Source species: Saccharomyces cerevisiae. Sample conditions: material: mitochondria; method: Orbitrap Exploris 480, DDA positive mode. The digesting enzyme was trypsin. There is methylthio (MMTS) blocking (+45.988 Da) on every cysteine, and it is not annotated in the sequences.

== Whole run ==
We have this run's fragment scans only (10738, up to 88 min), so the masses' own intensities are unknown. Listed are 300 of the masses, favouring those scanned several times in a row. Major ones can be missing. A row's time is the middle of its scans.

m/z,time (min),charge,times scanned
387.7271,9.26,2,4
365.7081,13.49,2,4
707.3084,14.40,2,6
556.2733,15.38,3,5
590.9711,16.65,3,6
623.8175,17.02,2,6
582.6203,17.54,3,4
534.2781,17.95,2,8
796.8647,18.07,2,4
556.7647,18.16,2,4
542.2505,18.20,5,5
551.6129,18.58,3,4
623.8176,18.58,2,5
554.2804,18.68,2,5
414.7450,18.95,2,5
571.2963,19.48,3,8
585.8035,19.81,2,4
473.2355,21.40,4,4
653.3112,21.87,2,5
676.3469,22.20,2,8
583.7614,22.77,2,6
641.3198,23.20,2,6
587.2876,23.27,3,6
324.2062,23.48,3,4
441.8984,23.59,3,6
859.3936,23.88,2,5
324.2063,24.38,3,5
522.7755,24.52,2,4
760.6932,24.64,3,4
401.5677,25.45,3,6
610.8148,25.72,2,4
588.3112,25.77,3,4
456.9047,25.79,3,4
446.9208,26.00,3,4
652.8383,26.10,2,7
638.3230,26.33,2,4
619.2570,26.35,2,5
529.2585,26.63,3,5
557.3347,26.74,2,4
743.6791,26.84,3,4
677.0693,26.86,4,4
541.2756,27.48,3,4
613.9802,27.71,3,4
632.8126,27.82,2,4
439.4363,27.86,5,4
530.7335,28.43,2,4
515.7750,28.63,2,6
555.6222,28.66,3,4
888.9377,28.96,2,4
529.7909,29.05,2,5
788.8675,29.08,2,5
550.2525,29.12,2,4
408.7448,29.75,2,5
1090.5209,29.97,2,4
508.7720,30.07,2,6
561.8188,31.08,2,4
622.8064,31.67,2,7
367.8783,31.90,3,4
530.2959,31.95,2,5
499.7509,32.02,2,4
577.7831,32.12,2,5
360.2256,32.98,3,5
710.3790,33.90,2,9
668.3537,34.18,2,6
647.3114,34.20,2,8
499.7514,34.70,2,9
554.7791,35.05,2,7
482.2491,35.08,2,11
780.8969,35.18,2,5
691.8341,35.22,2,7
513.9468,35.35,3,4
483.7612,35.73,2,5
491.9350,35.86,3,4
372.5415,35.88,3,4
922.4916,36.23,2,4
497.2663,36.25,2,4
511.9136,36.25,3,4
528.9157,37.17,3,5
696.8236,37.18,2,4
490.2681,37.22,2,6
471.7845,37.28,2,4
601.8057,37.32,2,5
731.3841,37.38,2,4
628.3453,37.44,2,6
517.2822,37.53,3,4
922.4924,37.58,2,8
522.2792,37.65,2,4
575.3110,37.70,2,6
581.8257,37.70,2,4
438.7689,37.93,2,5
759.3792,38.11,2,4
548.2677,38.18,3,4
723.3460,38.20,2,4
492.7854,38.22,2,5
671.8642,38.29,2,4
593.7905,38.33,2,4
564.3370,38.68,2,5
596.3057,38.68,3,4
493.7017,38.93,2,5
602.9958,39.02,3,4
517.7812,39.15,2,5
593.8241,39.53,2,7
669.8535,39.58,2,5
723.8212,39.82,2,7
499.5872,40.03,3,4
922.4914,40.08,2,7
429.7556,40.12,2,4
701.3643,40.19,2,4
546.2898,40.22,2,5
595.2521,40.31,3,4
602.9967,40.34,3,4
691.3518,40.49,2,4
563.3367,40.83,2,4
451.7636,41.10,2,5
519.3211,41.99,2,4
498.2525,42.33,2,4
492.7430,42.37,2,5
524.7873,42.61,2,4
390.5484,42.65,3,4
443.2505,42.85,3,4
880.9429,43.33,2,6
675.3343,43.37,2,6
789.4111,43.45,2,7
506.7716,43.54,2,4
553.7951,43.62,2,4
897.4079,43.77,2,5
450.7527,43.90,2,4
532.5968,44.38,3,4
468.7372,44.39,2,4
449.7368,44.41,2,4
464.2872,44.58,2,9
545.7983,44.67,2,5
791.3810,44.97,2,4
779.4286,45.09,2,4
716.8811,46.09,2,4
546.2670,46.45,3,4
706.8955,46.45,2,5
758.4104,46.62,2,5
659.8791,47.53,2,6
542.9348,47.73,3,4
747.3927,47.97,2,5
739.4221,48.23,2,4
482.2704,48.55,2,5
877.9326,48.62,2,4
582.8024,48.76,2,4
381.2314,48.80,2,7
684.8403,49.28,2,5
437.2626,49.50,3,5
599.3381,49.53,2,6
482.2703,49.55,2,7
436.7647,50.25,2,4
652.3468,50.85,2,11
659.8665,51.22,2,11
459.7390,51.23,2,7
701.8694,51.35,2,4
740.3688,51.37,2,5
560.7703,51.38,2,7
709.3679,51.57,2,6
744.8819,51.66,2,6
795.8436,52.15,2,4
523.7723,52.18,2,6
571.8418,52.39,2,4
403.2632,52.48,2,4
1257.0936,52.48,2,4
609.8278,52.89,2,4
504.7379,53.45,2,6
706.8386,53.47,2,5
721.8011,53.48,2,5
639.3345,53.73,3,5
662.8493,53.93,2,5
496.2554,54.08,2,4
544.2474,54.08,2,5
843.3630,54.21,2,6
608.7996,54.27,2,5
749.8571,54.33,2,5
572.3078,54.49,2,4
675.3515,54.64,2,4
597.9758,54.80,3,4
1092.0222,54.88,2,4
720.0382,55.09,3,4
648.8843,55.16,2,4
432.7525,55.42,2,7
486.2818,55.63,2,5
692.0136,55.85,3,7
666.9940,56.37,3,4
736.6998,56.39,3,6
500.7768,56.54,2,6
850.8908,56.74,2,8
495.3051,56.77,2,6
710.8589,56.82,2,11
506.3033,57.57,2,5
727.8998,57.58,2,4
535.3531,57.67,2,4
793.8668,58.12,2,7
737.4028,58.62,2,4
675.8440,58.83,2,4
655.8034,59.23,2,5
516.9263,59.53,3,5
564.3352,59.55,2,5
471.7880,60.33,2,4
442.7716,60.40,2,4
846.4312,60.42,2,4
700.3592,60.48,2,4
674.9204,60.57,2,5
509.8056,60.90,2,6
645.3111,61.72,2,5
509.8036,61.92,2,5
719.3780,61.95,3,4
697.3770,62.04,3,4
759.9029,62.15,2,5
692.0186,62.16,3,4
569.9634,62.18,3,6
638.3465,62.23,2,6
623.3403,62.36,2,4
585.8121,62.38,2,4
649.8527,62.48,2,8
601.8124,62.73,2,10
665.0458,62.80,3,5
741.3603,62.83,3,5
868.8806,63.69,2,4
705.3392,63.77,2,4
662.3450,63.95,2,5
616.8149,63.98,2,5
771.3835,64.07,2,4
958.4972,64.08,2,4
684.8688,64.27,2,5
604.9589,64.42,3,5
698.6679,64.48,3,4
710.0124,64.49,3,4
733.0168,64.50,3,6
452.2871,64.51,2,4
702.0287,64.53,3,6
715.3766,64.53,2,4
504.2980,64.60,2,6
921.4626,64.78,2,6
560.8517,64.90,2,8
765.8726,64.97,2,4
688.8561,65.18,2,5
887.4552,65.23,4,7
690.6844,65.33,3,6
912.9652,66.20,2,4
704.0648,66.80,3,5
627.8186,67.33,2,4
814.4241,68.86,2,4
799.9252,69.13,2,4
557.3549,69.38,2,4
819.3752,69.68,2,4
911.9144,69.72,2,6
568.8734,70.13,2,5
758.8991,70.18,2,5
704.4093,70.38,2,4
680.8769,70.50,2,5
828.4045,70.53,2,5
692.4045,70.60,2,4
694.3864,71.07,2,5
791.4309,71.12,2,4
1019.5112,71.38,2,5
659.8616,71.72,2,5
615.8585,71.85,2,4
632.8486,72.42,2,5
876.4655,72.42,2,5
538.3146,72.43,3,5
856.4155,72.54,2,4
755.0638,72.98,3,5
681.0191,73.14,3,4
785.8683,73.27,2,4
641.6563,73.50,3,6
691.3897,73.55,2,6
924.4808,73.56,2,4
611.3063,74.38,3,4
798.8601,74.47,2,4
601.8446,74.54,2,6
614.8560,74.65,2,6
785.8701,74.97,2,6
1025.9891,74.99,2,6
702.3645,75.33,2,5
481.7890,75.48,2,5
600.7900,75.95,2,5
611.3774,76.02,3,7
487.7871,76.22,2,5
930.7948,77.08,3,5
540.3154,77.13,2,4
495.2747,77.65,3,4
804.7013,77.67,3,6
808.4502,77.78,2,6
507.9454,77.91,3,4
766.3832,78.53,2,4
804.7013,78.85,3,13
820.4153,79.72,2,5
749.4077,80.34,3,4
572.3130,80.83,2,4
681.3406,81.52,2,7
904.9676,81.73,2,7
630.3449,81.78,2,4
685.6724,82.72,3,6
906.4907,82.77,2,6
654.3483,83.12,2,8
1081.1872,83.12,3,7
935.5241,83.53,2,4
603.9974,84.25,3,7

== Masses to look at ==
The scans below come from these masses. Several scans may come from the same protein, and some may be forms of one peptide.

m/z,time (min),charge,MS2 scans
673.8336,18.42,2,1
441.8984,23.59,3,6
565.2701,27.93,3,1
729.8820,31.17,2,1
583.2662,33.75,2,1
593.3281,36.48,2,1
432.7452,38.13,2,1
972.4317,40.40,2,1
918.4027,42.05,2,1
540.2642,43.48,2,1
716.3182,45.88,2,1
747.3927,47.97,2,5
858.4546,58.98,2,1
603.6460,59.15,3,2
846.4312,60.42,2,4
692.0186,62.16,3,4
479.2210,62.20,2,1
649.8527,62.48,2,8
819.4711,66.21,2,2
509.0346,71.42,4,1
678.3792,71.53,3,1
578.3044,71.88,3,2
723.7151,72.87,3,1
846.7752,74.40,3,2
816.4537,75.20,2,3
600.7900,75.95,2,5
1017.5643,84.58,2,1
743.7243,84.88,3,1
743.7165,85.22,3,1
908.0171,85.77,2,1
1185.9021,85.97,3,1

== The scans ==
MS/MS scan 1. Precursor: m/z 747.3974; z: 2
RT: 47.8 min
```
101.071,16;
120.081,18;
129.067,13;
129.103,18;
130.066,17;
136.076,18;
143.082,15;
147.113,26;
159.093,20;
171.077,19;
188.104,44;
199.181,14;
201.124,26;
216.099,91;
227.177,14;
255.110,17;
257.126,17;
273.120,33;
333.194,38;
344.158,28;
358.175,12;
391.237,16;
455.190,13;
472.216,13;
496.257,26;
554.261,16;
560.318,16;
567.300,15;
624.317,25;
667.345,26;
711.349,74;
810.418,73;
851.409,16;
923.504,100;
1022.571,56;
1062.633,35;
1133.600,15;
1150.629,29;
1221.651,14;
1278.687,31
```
Fragment assignments:
- y_1 +K, 147.113
- y_2 +W, 333.194
- y_3 +Y, 496.257
- y_4 +A, 567.300
- y_5 +G, 624.317
- y_6 +S, 711.349
- y_7 +V, 810.418
- y_8 +I, 923.504
- y_9 +V, 1022.571
- y_10 +Q, 1150.629
- y_12 +GA, 1278.687
- b_2 +NT, 216.099
- b_3 +G, 273.120
- b_4 +A, 344.158
- b_5 +Q, 472.216
- y_1-H2O, 129.103
- y_10-NH3, 1133.600
- b_3-H2O, 255.110
- b_5-NH3, 455.190
- b_6-NH3, 554.261
- b_7-NH3, 667.345
- a_2, 188.104
- GA internal, 129.067
- GAQ internal, 257.126
- TGAQ internal, 358.175
- imm Q, 101.071
- imm Y, 136.076
- imm W, 159.093
Call: NTGAQVIVSGAYWK (0.90)
Protein: Catabolic L-serine/threonine dehydratase (CHA1, P25379)

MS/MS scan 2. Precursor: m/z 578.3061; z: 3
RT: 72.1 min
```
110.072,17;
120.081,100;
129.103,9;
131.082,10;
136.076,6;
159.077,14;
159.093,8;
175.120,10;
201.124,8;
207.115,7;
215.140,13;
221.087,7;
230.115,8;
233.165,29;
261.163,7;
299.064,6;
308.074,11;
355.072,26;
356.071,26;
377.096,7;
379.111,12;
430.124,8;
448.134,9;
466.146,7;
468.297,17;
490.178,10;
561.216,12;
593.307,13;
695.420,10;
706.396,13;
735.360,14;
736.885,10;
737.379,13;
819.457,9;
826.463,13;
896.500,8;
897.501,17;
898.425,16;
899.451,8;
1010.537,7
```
Fragment assignments:
- y_1 +R, 175.120
- y_4 +PVP, 468.297
- y_7 +GGI, 695.420
- y_8 +M, 826.463
- y_9 +A, 897.501
- y_14^2+, 736.885
- b_2 +FI, 261.163
- a_2, 233.165
- IS internal, 201.124
- imm H, 110.072
- imm F, 120.081
Call: FISFFGHAMGGIPVPR (0.90)
Protein: Glycerol-3-phosphate O-acyltransferase 2 (GPT2, P36148)

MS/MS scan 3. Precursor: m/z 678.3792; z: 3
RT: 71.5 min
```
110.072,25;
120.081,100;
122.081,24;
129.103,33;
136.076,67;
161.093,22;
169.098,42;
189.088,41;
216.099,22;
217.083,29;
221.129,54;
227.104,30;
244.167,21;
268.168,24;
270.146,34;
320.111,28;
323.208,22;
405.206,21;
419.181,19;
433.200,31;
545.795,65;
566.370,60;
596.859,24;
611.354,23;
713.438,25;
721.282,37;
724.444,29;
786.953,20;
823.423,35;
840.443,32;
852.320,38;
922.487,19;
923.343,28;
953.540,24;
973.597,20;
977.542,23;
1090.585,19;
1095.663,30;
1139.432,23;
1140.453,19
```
Fragment assignments:
- y_5, 611.354
- y_6 +I, 724.444
- b_2 +TN, 216.099
- b_8, 840.443
- y_1-H2O, 129.103
- b_8-NH3, 823.423
- imm H, 110.072
- imm F, 120.081
Call: TNVAHFGLIQDIIIDHVK (0.60)
Protein: E3 ubiquitin-protein ligase PEP5 (PEP5, P12868), if the peptide is right

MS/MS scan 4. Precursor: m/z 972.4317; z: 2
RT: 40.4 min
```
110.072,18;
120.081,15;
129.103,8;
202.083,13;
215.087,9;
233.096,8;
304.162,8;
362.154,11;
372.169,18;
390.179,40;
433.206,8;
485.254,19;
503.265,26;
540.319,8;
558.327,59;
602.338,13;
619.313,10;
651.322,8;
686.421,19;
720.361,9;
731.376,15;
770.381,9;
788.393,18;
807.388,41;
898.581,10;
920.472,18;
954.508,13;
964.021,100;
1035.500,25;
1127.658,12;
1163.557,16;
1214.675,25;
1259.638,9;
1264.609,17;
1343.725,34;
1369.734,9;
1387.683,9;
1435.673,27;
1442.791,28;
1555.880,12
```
Fragment assignments:
- y_2 +ER, 304.162
- y_3 +E, 433.206
- y_5 +SV, 619.313
- y_6 +T, 720.361
- y_7 +S, 807.388
- y_8 +I, 920.472
- y_9 +D, 1035.500
- y_10 +Q, 1163.557
- y_11 +T, 1264.609
- y_13 +GN, 1435.673
- b_2 +MT, 233.096
- b_2-H2O, 215.087
- b_3-H2O, 362.154
- imm F, 120.081
Call: MTFEGNTQDISTSVEER (0.99)
Protein: UPF0651 protein YPL107W, mitochondrial (YPL107W, Q02873)

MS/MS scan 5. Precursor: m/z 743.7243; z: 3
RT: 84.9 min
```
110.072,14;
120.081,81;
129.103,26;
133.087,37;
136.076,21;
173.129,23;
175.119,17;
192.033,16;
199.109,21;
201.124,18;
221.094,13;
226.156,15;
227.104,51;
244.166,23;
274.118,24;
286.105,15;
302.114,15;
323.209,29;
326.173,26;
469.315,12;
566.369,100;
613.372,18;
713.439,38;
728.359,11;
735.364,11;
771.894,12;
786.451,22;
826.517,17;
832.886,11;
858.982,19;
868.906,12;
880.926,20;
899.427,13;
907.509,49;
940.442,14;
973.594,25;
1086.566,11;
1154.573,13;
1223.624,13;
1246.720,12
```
Fragment assignments:
- y_1 +R, 175.119
- y_5, 613.372
- y_9, 1086.566
- y_10 +H, 1223.624
- y_15^2+, 858.982
- y_16^2+ +P, 907.509
- b_2 +DW, 302.114
- a_2, 274.118
- imm H, 110.072
Call: DWNPPLGLLHMENVPVELR (0.90)
Protein: UPF0651 protein YPL107W, mitochondrial (YPL107W, Q02873)

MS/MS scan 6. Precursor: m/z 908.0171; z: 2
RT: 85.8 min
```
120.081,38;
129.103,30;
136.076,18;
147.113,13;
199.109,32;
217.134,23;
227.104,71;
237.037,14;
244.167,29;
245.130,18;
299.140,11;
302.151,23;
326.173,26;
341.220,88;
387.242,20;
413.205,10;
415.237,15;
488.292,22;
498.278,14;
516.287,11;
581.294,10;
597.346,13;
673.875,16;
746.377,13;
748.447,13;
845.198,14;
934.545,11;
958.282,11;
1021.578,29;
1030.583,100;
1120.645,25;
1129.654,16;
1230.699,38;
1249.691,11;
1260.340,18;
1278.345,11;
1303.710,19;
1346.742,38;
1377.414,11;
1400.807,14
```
Fragment assignments:
- y_1 +K, 147.113
- y_10, 1030.583
- y_11 +V, 1129.654
- y_12 +T, 1230.699
- y_14 +GI, 1400.807
- b_4, 415.237
- y_1-H2O, 129.103
- a_4, 387.242
- PFG internal, 302.151
- PFGIT internal, 516.287
- imm F, 120.081
Call: GLPFGITVPLLTTATGEK (0.90)
Protein: Tyrosine--tRNA ligase, mitochondrial (MSY1, P48527)

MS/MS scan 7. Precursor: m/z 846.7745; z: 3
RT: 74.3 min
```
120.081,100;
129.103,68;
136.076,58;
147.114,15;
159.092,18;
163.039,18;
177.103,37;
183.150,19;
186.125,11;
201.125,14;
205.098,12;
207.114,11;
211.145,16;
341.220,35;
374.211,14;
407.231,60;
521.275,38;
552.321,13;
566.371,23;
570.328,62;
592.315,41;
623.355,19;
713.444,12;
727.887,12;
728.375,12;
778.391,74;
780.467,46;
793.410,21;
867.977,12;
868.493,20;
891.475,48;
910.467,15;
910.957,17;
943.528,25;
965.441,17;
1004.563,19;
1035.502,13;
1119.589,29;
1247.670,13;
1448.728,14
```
Fragment assignments:
- y_1 +K, 147.114
- y_3 +PY, 407.231
- y_4 +N, 521.275
- y_5 +A, 592.315
- y_6 +W, 778.391
- y_7 +L, 891.475
- y_8 +L, 1004.563
- y_9 +D, 1119.589
- y_12 +SNQ, 1448.728
- b_6, 570.328
- b_8 +PI, 780.467
- b_9 +Y, 943.528
- y_1-H2O, 129.103
- b_6-H2O, 552.321
- IP-CO internal, 183.150
- GK internal, 186.125
- SI internal, 201.125
- IP internal, 211.145
- PIY internal, 374.211
- imm F, 120.081
- imm Y, 136.076
- imm W, 159.092
Call: SGKPSIPIYFSNQDLLWANPYK (0.99)
Protein: Mitochondrial hydrolase YKR070W (YKR070W, P36151)

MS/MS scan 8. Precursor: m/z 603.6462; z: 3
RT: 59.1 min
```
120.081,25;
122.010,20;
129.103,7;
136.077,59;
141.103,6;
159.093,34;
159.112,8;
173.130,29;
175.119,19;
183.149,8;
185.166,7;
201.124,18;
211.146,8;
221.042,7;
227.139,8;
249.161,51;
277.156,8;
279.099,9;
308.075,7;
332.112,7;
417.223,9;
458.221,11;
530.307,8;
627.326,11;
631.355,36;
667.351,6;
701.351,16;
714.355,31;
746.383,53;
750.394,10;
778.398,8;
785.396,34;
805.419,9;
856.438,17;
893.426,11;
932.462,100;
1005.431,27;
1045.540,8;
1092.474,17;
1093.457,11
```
Fragment assignments:
- y_1 +R, 175.119
- y_4 +NAG, 417.223
- y_5 +L, 530.307
- y_6 +T, 631.355
- y_7 +D, 746.383
- y_8 +W, 932.462
- y_9 +L, 1045.540
- y_8-NH3^2+, 458.221
- YL-CO internal, 249.161
- YL internal, 277.156
- imm Y, 136.077
- imm W, 159.093
Call: ETIEKYLWDTLNAGR (0.99)
Protein: Citrate synthase, mitochondrial (CIT1, P00890)

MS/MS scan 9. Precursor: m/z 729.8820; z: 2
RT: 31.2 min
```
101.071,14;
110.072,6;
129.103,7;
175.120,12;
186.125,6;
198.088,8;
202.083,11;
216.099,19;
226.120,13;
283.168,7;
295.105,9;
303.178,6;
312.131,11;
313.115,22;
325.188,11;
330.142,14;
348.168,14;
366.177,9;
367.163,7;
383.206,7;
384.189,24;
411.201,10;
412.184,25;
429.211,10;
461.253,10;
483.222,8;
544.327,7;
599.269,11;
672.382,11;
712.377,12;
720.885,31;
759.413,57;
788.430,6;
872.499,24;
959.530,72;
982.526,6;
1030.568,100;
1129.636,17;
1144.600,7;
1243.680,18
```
Fragment assignments:
- y_1 +R, 175.120
- y_2 +Q, 303.178
- y_4 +QL, 544.327
- y_5 +Q, 672.382
- y_6 +S, 759.413
- y_7 +I, 872.499
- y_8 +S, 959.530
- y_9 +A, 1030.568
- y_10 +V, 1129.636
- y_11 +N, 1243.680
- b_2 +QS, 216.099
- b_3 +N, 330.142
- b_4 +V, 429.211
- b_2-H2O, 198.088
- b_3-H2O, 312.131
- b_3-NH3, 313.115
- b_4-H2O, 411.201
- b_4-NH3, 412.184
- b_5-NH3, 483.222
- a_1, 101.071
- parent-H2O^2+, 720.885
- SN internal, 202.083
Call: QSNVASISQQLQR (0.90)
Protein: Tyrosine--tRNA ligase, mitochondrial (MSY1, P48527)

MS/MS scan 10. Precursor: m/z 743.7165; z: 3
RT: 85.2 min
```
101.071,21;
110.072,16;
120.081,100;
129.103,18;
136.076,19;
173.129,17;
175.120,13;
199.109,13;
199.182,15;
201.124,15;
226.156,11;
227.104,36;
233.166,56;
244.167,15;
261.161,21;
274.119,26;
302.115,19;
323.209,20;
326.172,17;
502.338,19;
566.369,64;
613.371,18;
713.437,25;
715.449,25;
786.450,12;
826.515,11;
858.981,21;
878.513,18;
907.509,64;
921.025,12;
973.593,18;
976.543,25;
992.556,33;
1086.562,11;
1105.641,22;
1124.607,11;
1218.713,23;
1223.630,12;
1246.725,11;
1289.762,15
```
The same precursor as scan 5 and at about the same time. Recurring here: scan 5's b_2, y_1, y_5, y_9, y_10, y_15^2+ and y_16^2+.
Fragment assignments:
- y_1 +R, 175.120
- y_5, 613.371
- y_9, 1086.562
- y_10 +H, 1223.630
- y_15^2+, 858.981
- y_16^2+ +P, 907.509
- b_2 +DW, 302.115
- a_2, 274.119
- PVE internal, 326.172
- imm H, 110.072
Call: DWNPPLGLLHMENVPVELR (0.90)
Protein: UPF0651 protein YPL107W, mitochondrial (YPL107W, Q02873)
Likely also present: FLQSIVDHALINYNVLITR/3 at m/z 743.75, with b_2 261.161, y_4 502.338, y_6 715.449, y_7 878.513, y_8 992.556, y_9 1105.641, y_11 1289.762

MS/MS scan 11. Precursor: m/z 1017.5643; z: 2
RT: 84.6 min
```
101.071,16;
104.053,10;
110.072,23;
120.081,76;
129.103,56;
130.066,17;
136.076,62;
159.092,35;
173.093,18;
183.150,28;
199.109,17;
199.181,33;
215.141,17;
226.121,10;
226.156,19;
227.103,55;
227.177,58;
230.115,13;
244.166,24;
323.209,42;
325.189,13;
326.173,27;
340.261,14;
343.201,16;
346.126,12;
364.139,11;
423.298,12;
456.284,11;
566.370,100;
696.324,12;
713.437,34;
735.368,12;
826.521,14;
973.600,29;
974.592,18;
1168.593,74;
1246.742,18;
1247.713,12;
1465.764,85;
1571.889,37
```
Fragment assignments:
- y_6, 696.324
- y_10, 1168.593
- y_13 +PTV, 1465.764
- b_2 +LI, 227.177
- b_3 +I, 340.261
- y_1-H2O, 129.103
- b_4-H2O, 423.298
- a_2, 199.181
- ITQ-H2O internal, 325.189
- ITQ internal, 343.201
- IITQ internal, 456.284
- imm Q, 101.071
- imm F, 120.081
- imm Y, 136.076
Call: LIITQPTVPYLVEFTDGK (0.90)
Protein: Translation factor GUF1, mitochondrial (GUF1, P46943)

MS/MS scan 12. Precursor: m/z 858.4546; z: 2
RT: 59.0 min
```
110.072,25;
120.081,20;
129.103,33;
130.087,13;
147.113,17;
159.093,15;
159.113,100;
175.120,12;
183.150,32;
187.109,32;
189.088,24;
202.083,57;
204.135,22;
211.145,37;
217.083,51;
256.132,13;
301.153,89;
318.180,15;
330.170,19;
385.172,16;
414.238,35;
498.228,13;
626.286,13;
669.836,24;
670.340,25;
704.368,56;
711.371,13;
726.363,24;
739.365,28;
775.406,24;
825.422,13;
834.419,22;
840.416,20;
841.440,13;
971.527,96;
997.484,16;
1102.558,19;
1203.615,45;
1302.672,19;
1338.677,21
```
Fragment assignments:
- y_1 +K, 147.113
- y_6, 704.368
- y_7 +A, 775.406
- y_9 +PV, 971.527
- y_11 +TM, 1203.615
- b_2 +SN, 202.083
- b_3 +V, 301.153
- b_4 +L, 414.238
- y_1-H2O, 129.103
- y_1-NH3, 130.087
- b_8-NH3, 825.422
Call: SNVLVTMPVAPTMEVK (0.99)
Protein: Nucleoporin POM152 (POM152, P39685)

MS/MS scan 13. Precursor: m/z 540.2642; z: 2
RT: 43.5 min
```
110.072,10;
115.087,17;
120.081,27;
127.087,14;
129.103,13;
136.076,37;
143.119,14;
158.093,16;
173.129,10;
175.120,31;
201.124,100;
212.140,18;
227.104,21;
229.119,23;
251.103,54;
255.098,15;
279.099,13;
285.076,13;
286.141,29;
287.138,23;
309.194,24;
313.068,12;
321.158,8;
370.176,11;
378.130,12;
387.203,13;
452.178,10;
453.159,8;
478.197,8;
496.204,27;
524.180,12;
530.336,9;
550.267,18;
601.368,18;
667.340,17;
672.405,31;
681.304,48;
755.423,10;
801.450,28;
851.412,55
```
Fragment assignments:
- y_1 +R, 175.120
- y_3 +PD, 387.203
- y_4 +Y, 550.267
- y_5 +M, 681.304
- y_7 +GI, 851.412
- b_2 +DI, 229.119
- b_3 +G, 286.141
- y_1-NH3, 158.093
- y_3-NH3, 370.176
- a_2, 201.124
- imm Y, 136.076
Call: DIGIMYPDR (0.99)
Protein: Translation factor GUF1, mitochondrial (GUF1, P46943)

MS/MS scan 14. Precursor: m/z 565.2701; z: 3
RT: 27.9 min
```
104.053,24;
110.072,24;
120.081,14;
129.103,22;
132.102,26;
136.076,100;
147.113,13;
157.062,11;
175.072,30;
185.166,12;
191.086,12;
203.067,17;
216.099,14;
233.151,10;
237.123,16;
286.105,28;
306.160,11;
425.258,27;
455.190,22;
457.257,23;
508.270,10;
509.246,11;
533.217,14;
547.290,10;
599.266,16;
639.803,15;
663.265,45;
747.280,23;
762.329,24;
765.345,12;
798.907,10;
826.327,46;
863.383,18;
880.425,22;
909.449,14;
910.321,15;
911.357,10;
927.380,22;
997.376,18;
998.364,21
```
Fragment assignments:
- y_2 +MR, 306.160
- y_8, 880.425
- y_9^2+ +H, 509.246
- y_11^2+ +FN, 639.803
- b_2 +TN, 216.099
- imm M, 104.053
- imm H, 110.072
- imm F, 120.081
Call: TNTVFNHGSSTIEMR (0.90)
Protein: Palmitoyltransferase PFA4 (PFA4, Q12006)

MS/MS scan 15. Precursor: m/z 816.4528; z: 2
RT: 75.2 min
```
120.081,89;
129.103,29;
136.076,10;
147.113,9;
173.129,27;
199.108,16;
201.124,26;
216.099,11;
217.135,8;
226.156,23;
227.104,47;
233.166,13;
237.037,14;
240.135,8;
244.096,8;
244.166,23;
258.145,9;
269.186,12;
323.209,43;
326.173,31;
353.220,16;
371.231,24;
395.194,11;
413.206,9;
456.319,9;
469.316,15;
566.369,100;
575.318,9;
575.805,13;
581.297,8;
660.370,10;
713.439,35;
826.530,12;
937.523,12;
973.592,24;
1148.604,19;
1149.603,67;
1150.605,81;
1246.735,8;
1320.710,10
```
Fragment assignments:
- y_1 +K, 147.113
- y_6, 660.370
- y_10, 1148.604
- b_2 +SL, 201.124
- b_4 +LG, 371.231
- y_1-H2O, 129.103
- b_4-H2O, 353.220
- a_2, 173.129
- imm Y, 136.076
Call: SLLGLPDYLSNAQIK (0.85)
Protein: Glycerol-3-phosphate O-acyltransferase 2 (GPT2, P36148)

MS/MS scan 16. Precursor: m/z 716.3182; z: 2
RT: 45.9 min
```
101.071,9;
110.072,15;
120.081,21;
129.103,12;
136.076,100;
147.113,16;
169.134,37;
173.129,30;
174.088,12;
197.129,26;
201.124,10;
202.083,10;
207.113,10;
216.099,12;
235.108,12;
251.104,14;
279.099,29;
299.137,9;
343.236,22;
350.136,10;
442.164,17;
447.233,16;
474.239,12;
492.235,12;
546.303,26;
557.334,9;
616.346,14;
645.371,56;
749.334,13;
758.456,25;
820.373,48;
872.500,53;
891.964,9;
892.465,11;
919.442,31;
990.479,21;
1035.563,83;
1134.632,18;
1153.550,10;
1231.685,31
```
Fragment assignments:
- y_1 +K, 147.113
- y_3 +PV, 343.236
- y_4 +C, 492.235
- y_6 +EQ, 749.334
- y_7 +A, 820.373
- y_8 +V, 919.442
- y_9 +A, 990.479
- y_10 +Y, 1153.550
- b_2 +YD, 279.099
- b_3 +Y, 442.164
- y_1-H2O, 129.103
- a_2, 251.104
- DYA internal, 350.136
- imm Q, 101.071
- imm Y, 136.076
Call: YDYAVAEQCPVK (0.99)
Protein: Cytochrome b-c1 complex subunit 2, mitochondrial (QCR2, P07257)
Likely also present: NSPVYNIVVANSR/2 at m/z 716.88, with b_2 202.083, b_3 299.137, y_4 447.233, y_5 546.303, y_6 645.371, y_7 758.456, y_8 872.500, y_9 1035.563, y_10 1134.632, y_11 1231.685

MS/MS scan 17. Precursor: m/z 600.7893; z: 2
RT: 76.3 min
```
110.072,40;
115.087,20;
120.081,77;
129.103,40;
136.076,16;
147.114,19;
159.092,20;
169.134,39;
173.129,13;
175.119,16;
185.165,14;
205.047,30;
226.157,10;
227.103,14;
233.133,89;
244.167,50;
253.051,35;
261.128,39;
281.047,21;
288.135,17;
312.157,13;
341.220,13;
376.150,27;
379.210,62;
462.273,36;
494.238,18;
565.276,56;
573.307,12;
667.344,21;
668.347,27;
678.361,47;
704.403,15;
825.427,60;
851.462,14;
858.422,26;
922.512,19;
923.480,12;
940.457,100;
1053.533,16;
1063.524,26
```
Fragment assignments:
- y_1 +R, 175.119
- y_3 +FG, 379.210
- y_4 +D, 494.238
- y_5 +A, 565.276
- y_6 +L, 678.361
- y_7 +F, 825.427
- y_8 +D, 940.457
- y_9 +L, 1053.533
- b_2 +M[Oxidation]L, 261.128
- b_3 +D, 376.150
- b_3-CH4SO, 312.157
- a_2, 233.133
- imm F, 120.081
Call: M[Oxidation]LDFLADFGR (0.99)
Protein: Tyrosine--tRNA ligase, mitochondrial (MSY1, P48527)

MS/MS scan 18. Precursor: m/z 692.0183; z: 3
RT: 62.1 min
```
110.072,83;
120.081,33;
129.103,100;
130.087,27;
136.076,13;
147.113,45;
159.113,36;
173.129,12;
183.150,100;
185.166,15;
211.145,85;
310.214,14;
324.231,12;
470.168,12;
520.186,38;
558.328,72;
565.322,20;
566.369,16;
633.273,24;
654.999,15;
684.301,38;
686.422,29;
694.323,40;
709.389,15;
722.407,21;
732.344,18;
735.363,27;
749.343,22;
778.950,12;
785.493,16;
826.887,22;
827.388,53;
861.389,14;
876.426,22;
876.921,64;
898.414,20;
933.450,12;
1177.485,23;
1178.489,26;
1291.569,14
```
Fragment assignments:
- y_1 +K, 147.113
- y_6, 709.389
- b_2 +IP, 211.145
- b_3 +I, 324.231
- y_1-H2O, 129.103
- y_1-NH3, 130.087
- a_2, 183.150
- PIV internal, 310.214
- imm H, 110.072
- imm F, 120.081
Call: IPIVGVETNGCHVFNTSLK (0.60)
Protein: Catabolic L-serine/threonine dehydratase (CHA1, P25379), if the peptide is right

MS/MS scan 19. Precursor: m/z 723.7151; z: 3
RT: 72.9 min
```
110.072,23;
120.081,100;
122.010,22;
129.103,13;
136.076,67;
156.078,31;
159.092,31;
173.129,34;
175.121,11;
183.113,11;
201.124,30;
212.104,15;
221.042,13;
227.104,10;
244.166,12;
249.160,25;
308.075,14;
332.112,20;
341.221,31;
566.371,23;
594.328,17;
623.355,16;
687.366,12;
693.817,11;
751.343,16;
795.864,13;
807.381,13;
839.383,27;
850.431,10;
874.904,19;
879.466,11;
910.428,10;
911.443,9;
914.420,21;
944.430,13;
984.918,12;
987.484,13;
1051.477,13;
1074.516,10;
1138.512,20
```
Fragment assignments: no assignments
Call: unassigned

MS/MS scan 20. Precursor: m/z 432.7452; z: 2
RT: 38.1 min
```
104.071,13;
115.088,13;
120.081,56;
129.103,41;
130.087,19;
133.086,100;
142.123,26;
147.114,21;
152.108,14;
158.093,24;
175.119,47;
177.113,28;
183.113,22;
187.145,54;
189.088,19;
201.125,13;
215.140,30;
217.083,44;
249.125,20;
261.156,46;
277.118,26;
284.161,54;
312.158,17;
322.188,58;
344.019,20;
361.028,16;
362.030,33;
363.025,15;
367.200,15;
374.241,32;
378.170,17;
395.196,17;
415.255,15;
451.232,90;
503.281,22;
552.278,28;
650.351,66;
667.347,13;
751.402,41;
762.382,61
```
Fragment assignments:
- y_1 +K, 147.114
- y_2 +N, 261.156
- y_3 +I, 374.241
- y_4 +E, 503.281
- y_5 +F, 650.351
- y_6 +T, 751.402
- b_2 +LT, 215.140
- y_1-H2O, 129.103
- y_1-NH3, 130.087
- y_6-H2O^2+, 367.200
- a_2, 187.145
- imm F, 120.081
Call: LTFEINK (0.95)
Protein: Exocyst complex component EXO70 (EXO70, P19658) (or a close relative)

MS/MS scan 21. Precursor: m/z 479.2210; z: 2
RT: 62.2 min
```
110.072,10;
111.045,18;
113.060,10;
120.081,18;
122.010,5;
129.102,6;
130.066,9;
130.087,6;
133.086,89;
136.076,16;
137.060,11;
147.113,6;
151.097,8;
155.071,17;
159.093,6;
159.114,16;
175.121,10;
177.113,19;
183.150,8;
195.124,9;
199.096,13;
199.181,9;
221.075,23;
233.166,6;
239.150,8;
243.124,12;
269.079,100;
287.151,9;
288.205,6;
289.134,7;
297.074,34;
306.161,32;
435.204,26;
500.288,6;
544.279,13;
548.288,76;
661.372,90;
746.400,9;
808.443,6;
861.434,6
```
Fragment assignments:
- y_1 +R, 175.121
- y_2 +M, 306.161
- y_3 +E, 435.204
- y_4 +I, 548.288
- y_5 +I, 661.372
- y_6 +F, 808.443
- b_2 +CF, 297.074
- y_2-NH3, 289.134
- a_1, 122.010
- a_2, 269.079
- imm F, 120.081
Call: CFIIEMR (0.99)
Protein: Tyrosine--tRNA ligase, mitochondrial (MSY1, P48527)

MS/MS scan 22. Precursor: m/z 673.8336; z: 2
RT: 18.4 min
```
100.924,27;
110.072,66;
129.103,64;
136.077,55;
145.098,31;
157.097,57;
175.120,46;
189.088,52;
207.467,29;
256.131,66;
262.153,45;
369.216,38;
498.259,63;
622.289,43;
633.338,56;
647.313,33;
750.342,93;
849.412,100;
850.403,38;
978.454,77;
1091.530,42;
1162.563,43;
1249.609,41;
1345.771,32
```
Fragment assignments:
- y_1 +R, 175.120
- y_2 +S, 262.153
- y_6, 622.289
- y_7 +Q, 750.342
- y_8 +V, 849.412
- y_9 +E, 978.454
- y_10 +L, 1091.530
- y_12 +SA, 1249.609
- b_3 +PSA, 256.131
- b_4 +L, 369.216
- b_5 +E, 498.259
- a_2, 157.097
- TS internal, 189.088
Call: PSALEVQGTSDSR (0.99)
Protein: Tyrosine--tRNA ligase, mitochondrial (MSY1, P48527)

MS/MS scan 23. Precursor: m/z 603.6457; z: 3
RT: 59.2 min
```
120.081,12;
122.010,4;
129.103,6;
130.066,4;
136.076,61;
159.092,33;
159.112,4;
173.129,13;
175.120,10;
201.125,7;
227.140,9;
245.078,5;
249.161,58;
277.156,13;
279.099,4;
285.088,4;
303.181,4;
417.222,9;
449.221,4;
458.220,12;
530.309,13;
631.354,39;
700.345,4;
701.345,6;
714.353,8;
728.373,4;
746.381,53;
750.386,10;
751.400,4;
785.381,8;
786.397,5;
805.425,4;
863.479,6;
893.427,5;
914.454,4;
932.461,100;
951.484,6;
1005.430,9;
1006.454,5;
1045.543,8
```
The same precursor as scan 8 and at about the same time. The peaks in common include that scan's y_1, y_4, y_5, y_6, y_7, y_8 and y_9.
Fragment assignments:
- y_1 +R, 175.120
- y_3 +AG, 303.181
- y_4 +N, 417.222
- y_5 +L, 530.309
- y_6 +T, 631.354
- y_7 +D, 746.381
- y_8 +W, 932.461
- y_9 +L, 1045.543
- y_7-H2O, 728.373
- y_8-H2O, 914.454
- y_8-NH3^2+, 458.220
- YL-CO internal, 249.161
- YL internal, 277.156
- imm Y, 136.076
- imm W, 159.092
Call: ETIEKYLWDTLNAGR (0.99)
Protein: Citrate synthase, mitochondrial (CIT1, P00890)

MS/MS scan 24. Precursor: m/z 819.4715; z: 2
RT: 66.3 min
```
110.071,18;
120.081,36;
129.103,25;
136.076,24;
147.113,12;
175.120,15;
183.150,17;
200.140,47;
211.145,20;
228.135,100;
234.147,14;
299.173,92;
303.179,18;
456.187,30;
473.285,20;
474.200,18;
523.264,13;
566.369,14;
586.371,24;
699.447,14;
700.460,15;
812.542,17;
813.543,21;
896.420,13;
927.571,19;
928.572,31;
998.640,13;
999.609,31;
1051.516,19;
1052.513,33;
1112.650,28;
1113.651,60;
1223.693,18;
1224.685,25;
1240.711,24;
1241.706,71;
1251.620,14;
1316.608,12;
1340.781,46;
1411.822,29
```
Fragment assignments: no assignments
Call: no peptide assigned

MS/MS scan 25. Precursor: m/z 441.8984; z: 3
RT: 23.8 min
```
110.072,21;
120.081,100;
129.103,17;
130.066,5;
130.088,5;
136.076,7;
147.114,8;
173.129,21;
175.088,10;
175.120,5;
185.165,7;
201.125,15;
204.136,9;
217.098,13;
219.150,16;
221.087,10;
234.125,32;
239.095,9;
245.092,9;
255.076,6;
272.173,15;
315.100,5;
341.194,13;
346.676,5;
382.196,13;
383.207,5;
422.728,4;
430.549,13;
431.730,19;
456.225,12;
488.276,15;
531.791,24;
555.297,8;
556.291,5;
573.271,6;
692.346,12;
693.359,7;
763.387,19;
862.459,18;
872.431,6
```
Fragment assignments:
- y_1 +K, 147.114
- y_2 +G, 204.136
- y_3 +H, 341.194
- y_4 +D, 456.225
- y_5 +V, 555.297
- y_6 +H, 692.346
- y_6^2+, 346.676
- y_7 +A, 763.387
- y_7^2+, 382.196
- y_8 +V, 862.459
- y_8^2+, 431.730
- y_9^2+ +I, 488.276
- y_10^2+ +S, 531.791
- y_1-H2O, 129.103
- y_1-NH3, 130.088
- y_8-H2O^2+, 422.728
- b_2-NH3, 245.092
- a_2, 234.125
- SI-CO internal, 173.129
- SI internal, 201.125
- imm H, 110.072
- imm F, 120.081
Call: NFSIVAHVDHGK (0.99)
Protein: Translation factor GUF1, mitochondrial (GUF1, P46943)

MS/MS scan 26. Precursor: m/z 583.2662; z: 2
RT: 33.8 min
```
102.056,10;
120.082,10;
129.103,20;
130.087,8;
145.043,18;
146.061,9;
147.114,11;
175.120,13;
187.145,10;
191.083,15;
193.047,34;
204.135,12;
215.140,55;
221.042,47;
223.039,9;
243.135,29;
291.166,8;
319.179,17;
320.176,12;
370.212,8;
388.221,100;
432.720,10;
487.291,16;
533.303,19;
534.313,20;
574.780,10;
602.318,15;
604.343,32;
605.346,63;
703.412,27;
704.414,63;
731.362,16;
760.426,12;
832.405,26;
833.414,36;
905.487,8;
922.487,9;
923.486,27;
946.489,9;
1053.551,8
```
Fragment assignments:
- y_1 +K, 147.114
- y_2 +G, 204.135
- y_3 +S, 291.166
- y_4 +P, 388.221
- y_5 +V, 487.291
- y_6 +D, 602.318
- y_7 +E, 731.362
- y_8 +T, 832.405
- b_2 +CA, 221.042
- y_1-H2O, 129.103
- y_1-NH3, 130.087
- y_4-H2O, 370.212
- a_2, 193.047
- imm E, 102.056
Call: CALTEDVPSGK (0.99)
Protein: Tyrosine--tRNA ligase, mitochondrial (MSY1, P48527)

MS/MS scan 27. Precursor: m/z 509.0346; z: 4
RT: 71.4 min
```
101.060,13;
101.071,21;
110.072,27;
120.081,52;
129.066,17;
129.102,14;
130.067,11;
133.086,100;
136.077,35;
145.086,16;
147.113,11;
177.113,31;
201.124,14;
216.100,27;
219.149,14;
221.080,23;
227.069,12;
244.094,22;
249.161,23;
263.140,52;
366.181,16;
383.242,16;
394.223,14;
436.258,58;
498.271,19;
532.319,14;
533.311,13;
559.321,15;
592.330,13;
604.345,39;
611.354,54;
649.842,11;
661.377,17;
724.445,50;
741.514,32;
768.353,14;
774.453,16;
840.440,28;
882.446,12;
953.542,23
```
Fragment assignments:
- y_1 +K, 147.113
- y_3 +HV, 383.242
- y_4 +D, 498.271
- y_5 +I, 611.354
- y_6 +I, 724.445
- b_2 +TN, 216.100
- b_8, 840.440
- y_1-H2O, 129.102
- IDH internal, 366.181
- imm Q, 101.071
- imm H, 110.072
- imm F, 120.081
Call: TNVAHFGLIQDIIIDHVK (0.90)
Protein: E3 ubiquitin-protein ligase PEP5 (PEP5, P12868)

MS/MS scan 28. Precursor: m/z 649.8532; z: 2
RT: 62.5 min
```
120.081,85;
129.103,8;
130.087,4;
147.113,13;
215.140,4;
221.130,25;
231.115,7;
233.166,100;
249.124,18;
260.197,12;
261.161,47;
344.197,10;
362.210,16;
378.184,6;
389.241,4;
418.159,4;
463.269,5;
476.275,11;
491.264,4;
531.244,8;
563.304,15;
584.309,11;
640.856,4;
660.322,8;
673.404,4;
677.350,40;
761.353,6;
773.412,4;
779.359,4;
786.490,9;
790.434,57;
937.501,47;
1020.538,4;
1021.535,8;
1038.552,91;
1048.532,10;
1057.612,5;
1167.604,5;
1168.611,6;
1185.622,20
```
Fragment assignments:
- y_1 +K, 147.113
- y_2 +I, 260.197
- y_3 +E, 389.241
- y_4 +S, 476.275
- y_5 +S, 563.304
- y_6 +N, 677.350
- y_7 +L, 790.434
- y_8 +F, 937.501
- y_9 +T, 1038.552
- y_10 +F, 1185.622
- b_2 +IF, 261.161
- b_3 +T, 362.210
- y_1-H2O, 129.103
- y_1-NH3, 130.087
- y_6-NH3, 660.322
- y_7-NH3, 773.412
- y_9-H2O, 1020.538
- y_10-H2O, 1167.604
- y_10-H2O^2+, 584.309
- b_3-H2O, 344.197
- b_4-H2O, 491.264
- a_2, 233.166
- parent-H2O^2+, 640.856
- FT-CO internal, 221.130
- FT-H2O internal, 231.115
- FT internal, 249.124
- NSSE internal, 418.159
- imm F, 120.081
- y_10-H2O 13C, 1168.611
Call: IFTFLNSSEIK (0.99)
Protein: Tyrosine--tRNA ligase, mitochondrial (MSY1, P48527)

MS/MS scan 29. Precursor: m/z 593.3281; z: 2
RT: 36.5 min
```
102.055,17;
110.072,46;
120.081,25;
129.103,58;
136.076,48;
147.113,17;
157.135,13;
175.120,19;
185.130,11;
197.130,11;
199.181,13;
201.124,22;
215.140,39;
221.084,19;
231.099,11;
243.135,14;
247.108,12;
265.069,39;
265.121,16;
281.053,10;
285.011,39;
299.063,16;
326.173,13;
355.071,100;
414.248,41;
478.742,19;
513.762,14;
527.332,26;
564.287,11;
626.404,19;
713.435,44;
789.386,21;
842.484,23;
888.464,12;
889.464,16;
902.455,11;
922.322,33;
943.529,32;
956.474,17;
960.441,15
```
Fragment assignments:
- y_1 +R, 175.120
- y_4 +PAA, 414.248
- y_5 +L, 527.332
- y_6 +V, 626.404
- y_7 +S, 713.435
- y_8 +E, 842.484
- y_9 +T, 943.529
- b_2 +EL, 243.135
- b_3-H2O, 326.173
- a_1, 102.055
- a_2, 215.140
Call: ELTESVLPAAR (0.99)
Protein: Cytochrome b-c1 complex subunit 2, mitochondrial (QCR2, P07257)

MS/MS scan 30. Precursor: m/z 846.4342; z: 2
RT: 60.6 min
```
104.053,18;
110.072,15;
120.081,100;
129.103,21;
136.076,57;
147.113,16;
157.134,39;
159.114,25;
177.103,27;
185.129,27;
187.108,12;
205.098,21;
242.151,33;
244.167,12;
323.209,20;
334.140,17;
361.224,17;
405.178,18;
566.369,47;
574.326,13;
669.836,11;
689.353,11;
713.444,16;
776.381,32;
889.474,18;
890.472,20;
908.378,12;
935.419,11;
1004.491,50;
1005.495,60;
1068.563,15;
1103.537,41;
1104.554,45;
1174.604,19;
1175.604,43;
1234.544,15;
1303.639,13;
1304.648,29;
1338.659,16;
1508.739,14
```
Fragment assignments: no assignments
Call: not identified

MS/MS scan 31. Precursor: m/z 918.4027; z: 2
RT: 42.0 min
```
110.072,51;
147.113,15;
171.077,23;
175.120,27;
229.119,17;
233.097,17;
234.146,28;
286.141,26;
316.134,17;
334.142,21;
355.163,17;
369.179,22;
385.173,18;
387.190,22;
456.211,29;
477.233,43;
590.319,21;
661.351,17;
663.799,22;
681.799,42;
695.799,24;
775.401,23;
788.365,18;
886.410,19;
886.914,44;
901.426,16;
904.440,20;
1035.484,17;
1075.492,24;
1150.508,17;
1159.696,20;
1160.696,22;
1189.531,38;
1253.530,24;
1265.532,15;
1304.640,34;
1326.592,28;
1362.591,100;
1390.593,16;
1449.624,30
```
Fragment assignments:
- y_1 +K, 147.113
- y_2 +S, 234.146
- y_4 +NE, 477.233
- y_5 +I, 590.319
- y_6 +A, 661.351
- y_7 +N, 775.401
- y_8 +E, 904.440
- y_9 +M, 1035.484
- y_10 +D, 1150.508
- y_11 +D, 1265.532
- y_12 +P, 1362.591
- y_12^2+, 681.799
- y_13 +S, 1449.624
- b_3 +GDL, 286.141
- b_4 +T, 387.190
- b_4-H2O, 369.179
- b_5-H2O, 456.211
- DL internal, 229.119
Call: GDLTSPDDMENAINESK (0.99)
Protein: Sterol-4-alpha-carboxylate 3-dehydrogenase ERG26, decarboxylating (ERG26, P53199)

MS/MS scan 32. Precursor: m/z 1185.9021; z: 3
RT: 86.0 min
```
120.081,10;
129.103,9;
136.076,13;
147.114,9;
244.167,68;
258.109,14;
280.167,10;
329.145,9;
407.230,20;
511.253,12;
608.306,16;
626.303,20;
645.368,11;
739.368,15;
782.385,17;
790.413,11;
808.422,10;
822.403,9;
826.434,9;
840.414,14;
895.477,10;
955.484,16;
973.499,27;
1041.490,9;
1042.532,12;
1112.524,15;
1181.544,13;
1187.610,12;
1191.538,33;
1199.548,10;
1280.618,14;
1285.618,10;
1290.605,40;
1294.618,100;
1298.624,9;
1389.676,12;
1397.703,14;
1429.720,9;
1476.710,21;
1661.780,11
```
Fragment assignments:
- y_1 +K, 147.114
- y_2 +P, 244.167
- y_12, 1429.720
- y_1-H2O, 129.103
- y_6-H2O, 626.303
- y_9-NH3, 955.484
- y_24-H2O^2+, 1389.676
- y_29-H2O^2+, 1661.780
- b_11-H2O, 1041.490
- imm F, 120.081
- imm Y, 136.076
Call: SAGNAVFIDPSINTAYDVYQFFYNTLDADVPK (0.60)
Protein: Tyrosine--tRNA ligase, mitochondrial (MSY1, P48527), if the peptide is right

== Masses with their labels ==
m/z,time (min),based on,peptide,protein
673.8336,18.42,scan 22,PSALEVQGTSDSR,MSY1
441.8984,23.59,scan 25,NFSIVAHVDHGK,GUF1
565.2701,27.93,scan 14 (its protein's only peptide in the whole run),TNTVFNHGSSTIEMR,PFA4 (rests on one peptide)
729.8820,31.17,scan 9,QSNVASISQQLQR,MSY1
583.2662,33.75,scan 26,CALTEDVPSGK,MSY1
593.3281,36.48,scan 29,ELTESVLPAAR,QCR2
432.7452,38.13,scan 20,LTFEINK,EXO70 (or a close relative)
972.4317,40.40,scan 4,MTFEGNTQDISTSVEER,YPL107W
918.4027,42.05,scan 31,GDLTSPDDMENAINESK,ERG26
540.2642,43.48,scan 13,DIGIMYPDR,GUF1
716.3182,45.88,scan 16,YDYAVAEQCPVK,QCR2
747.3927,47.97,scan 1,NTGAQVIVSGAYWK,CHA1
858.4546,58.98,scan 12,SNVLVTMPVAPTMEVK,POM152
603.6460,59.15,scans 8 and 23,ETIEKYLWDTLNAGR,CIT1
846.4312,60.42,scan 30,no label,-
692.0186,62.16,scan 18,IPIVGVETNGCHVFNTSLK (uncertain),"CHA1, if the peptide is right"
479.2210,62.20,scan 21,CFIIEMR,MSY1
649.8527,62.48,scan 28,IFTFLNSSEIK,MSY1
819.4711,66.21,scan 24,no label,-
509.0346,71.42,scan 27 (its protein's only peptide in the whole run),TNVAHFGLIQDIIIDHVK,PEP5 (rests on one peptide)
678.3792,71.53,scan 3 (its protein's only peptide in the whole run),TNVAHFGLIQDIIIDHVK (uncertain),"PEP5, if the peptide is right (rests on one peptide)"
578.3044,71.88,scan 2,FISFFGHAMGGIPVPR,GPT2
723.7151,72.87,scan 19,no label,-
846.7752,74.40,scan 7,SGKPSIPIYFSNQDLLWANPYK,YKR070W
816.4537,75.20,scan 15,SLLGLPDYLSNAQIK,GPT2
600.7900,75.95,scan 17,M[Oxidation]LDFLADFGR,MSY1
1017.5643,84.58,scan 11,LIITQPTVPYLVEFTDGK,GUF1
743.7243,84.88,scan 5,DWNPPLGLLHMENVPVELR,YPL107W
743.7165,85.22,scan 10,DWNPPLGLLHMENVPVELR,YPL107W
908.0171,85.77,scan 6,GLPFGITVPLLTTATGEK,MSY1
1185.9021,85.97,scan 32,SAGNAVFIDPSINTAYDVYQFFYNTLDADVPK (uncertain),"MSY1, if the peptide is right"

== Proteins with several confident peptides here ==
- Scans 2 and 15: 2 peptides of Glycerol-3-phosphate O-acyltransferase 2 (GPT2, P36148). These scans cover residues 122-137 and 185-199 of its 743 residues.
- Scans 4, 5 and 10: 2 peptides of UPF0651 protein YPL107W, mitochondrial (YPL107W, Q02873). These scans cover residues 27-43 and 127-145 of its 248 residues.
- Scans 6, 9, 17, 21, 22, 26 and 28: 7 peptides of Tyrosine--tRNA ligase, mitochondrial (MSY1, P48527). These scans cover residues 40-52, 150-162, 175-185, 200-209, 286-303, 342-352 and 486-492 of its 492 residues. Scan 32 may belong here too.
- Scans 11, 13 and 25: 3 peptides of Translation factor GUF1, mitochondrial (GUF1, P46943). These scans cover residues 48-59, 280-288 and 408-425 of its 645 residues.
- Scans 16 and 29: 2 peptides of Cytochrome b-c1 complex subunit 2, mitochondrial (QCR2, P07257). These scans cover residues 118-140 of its 368 residues.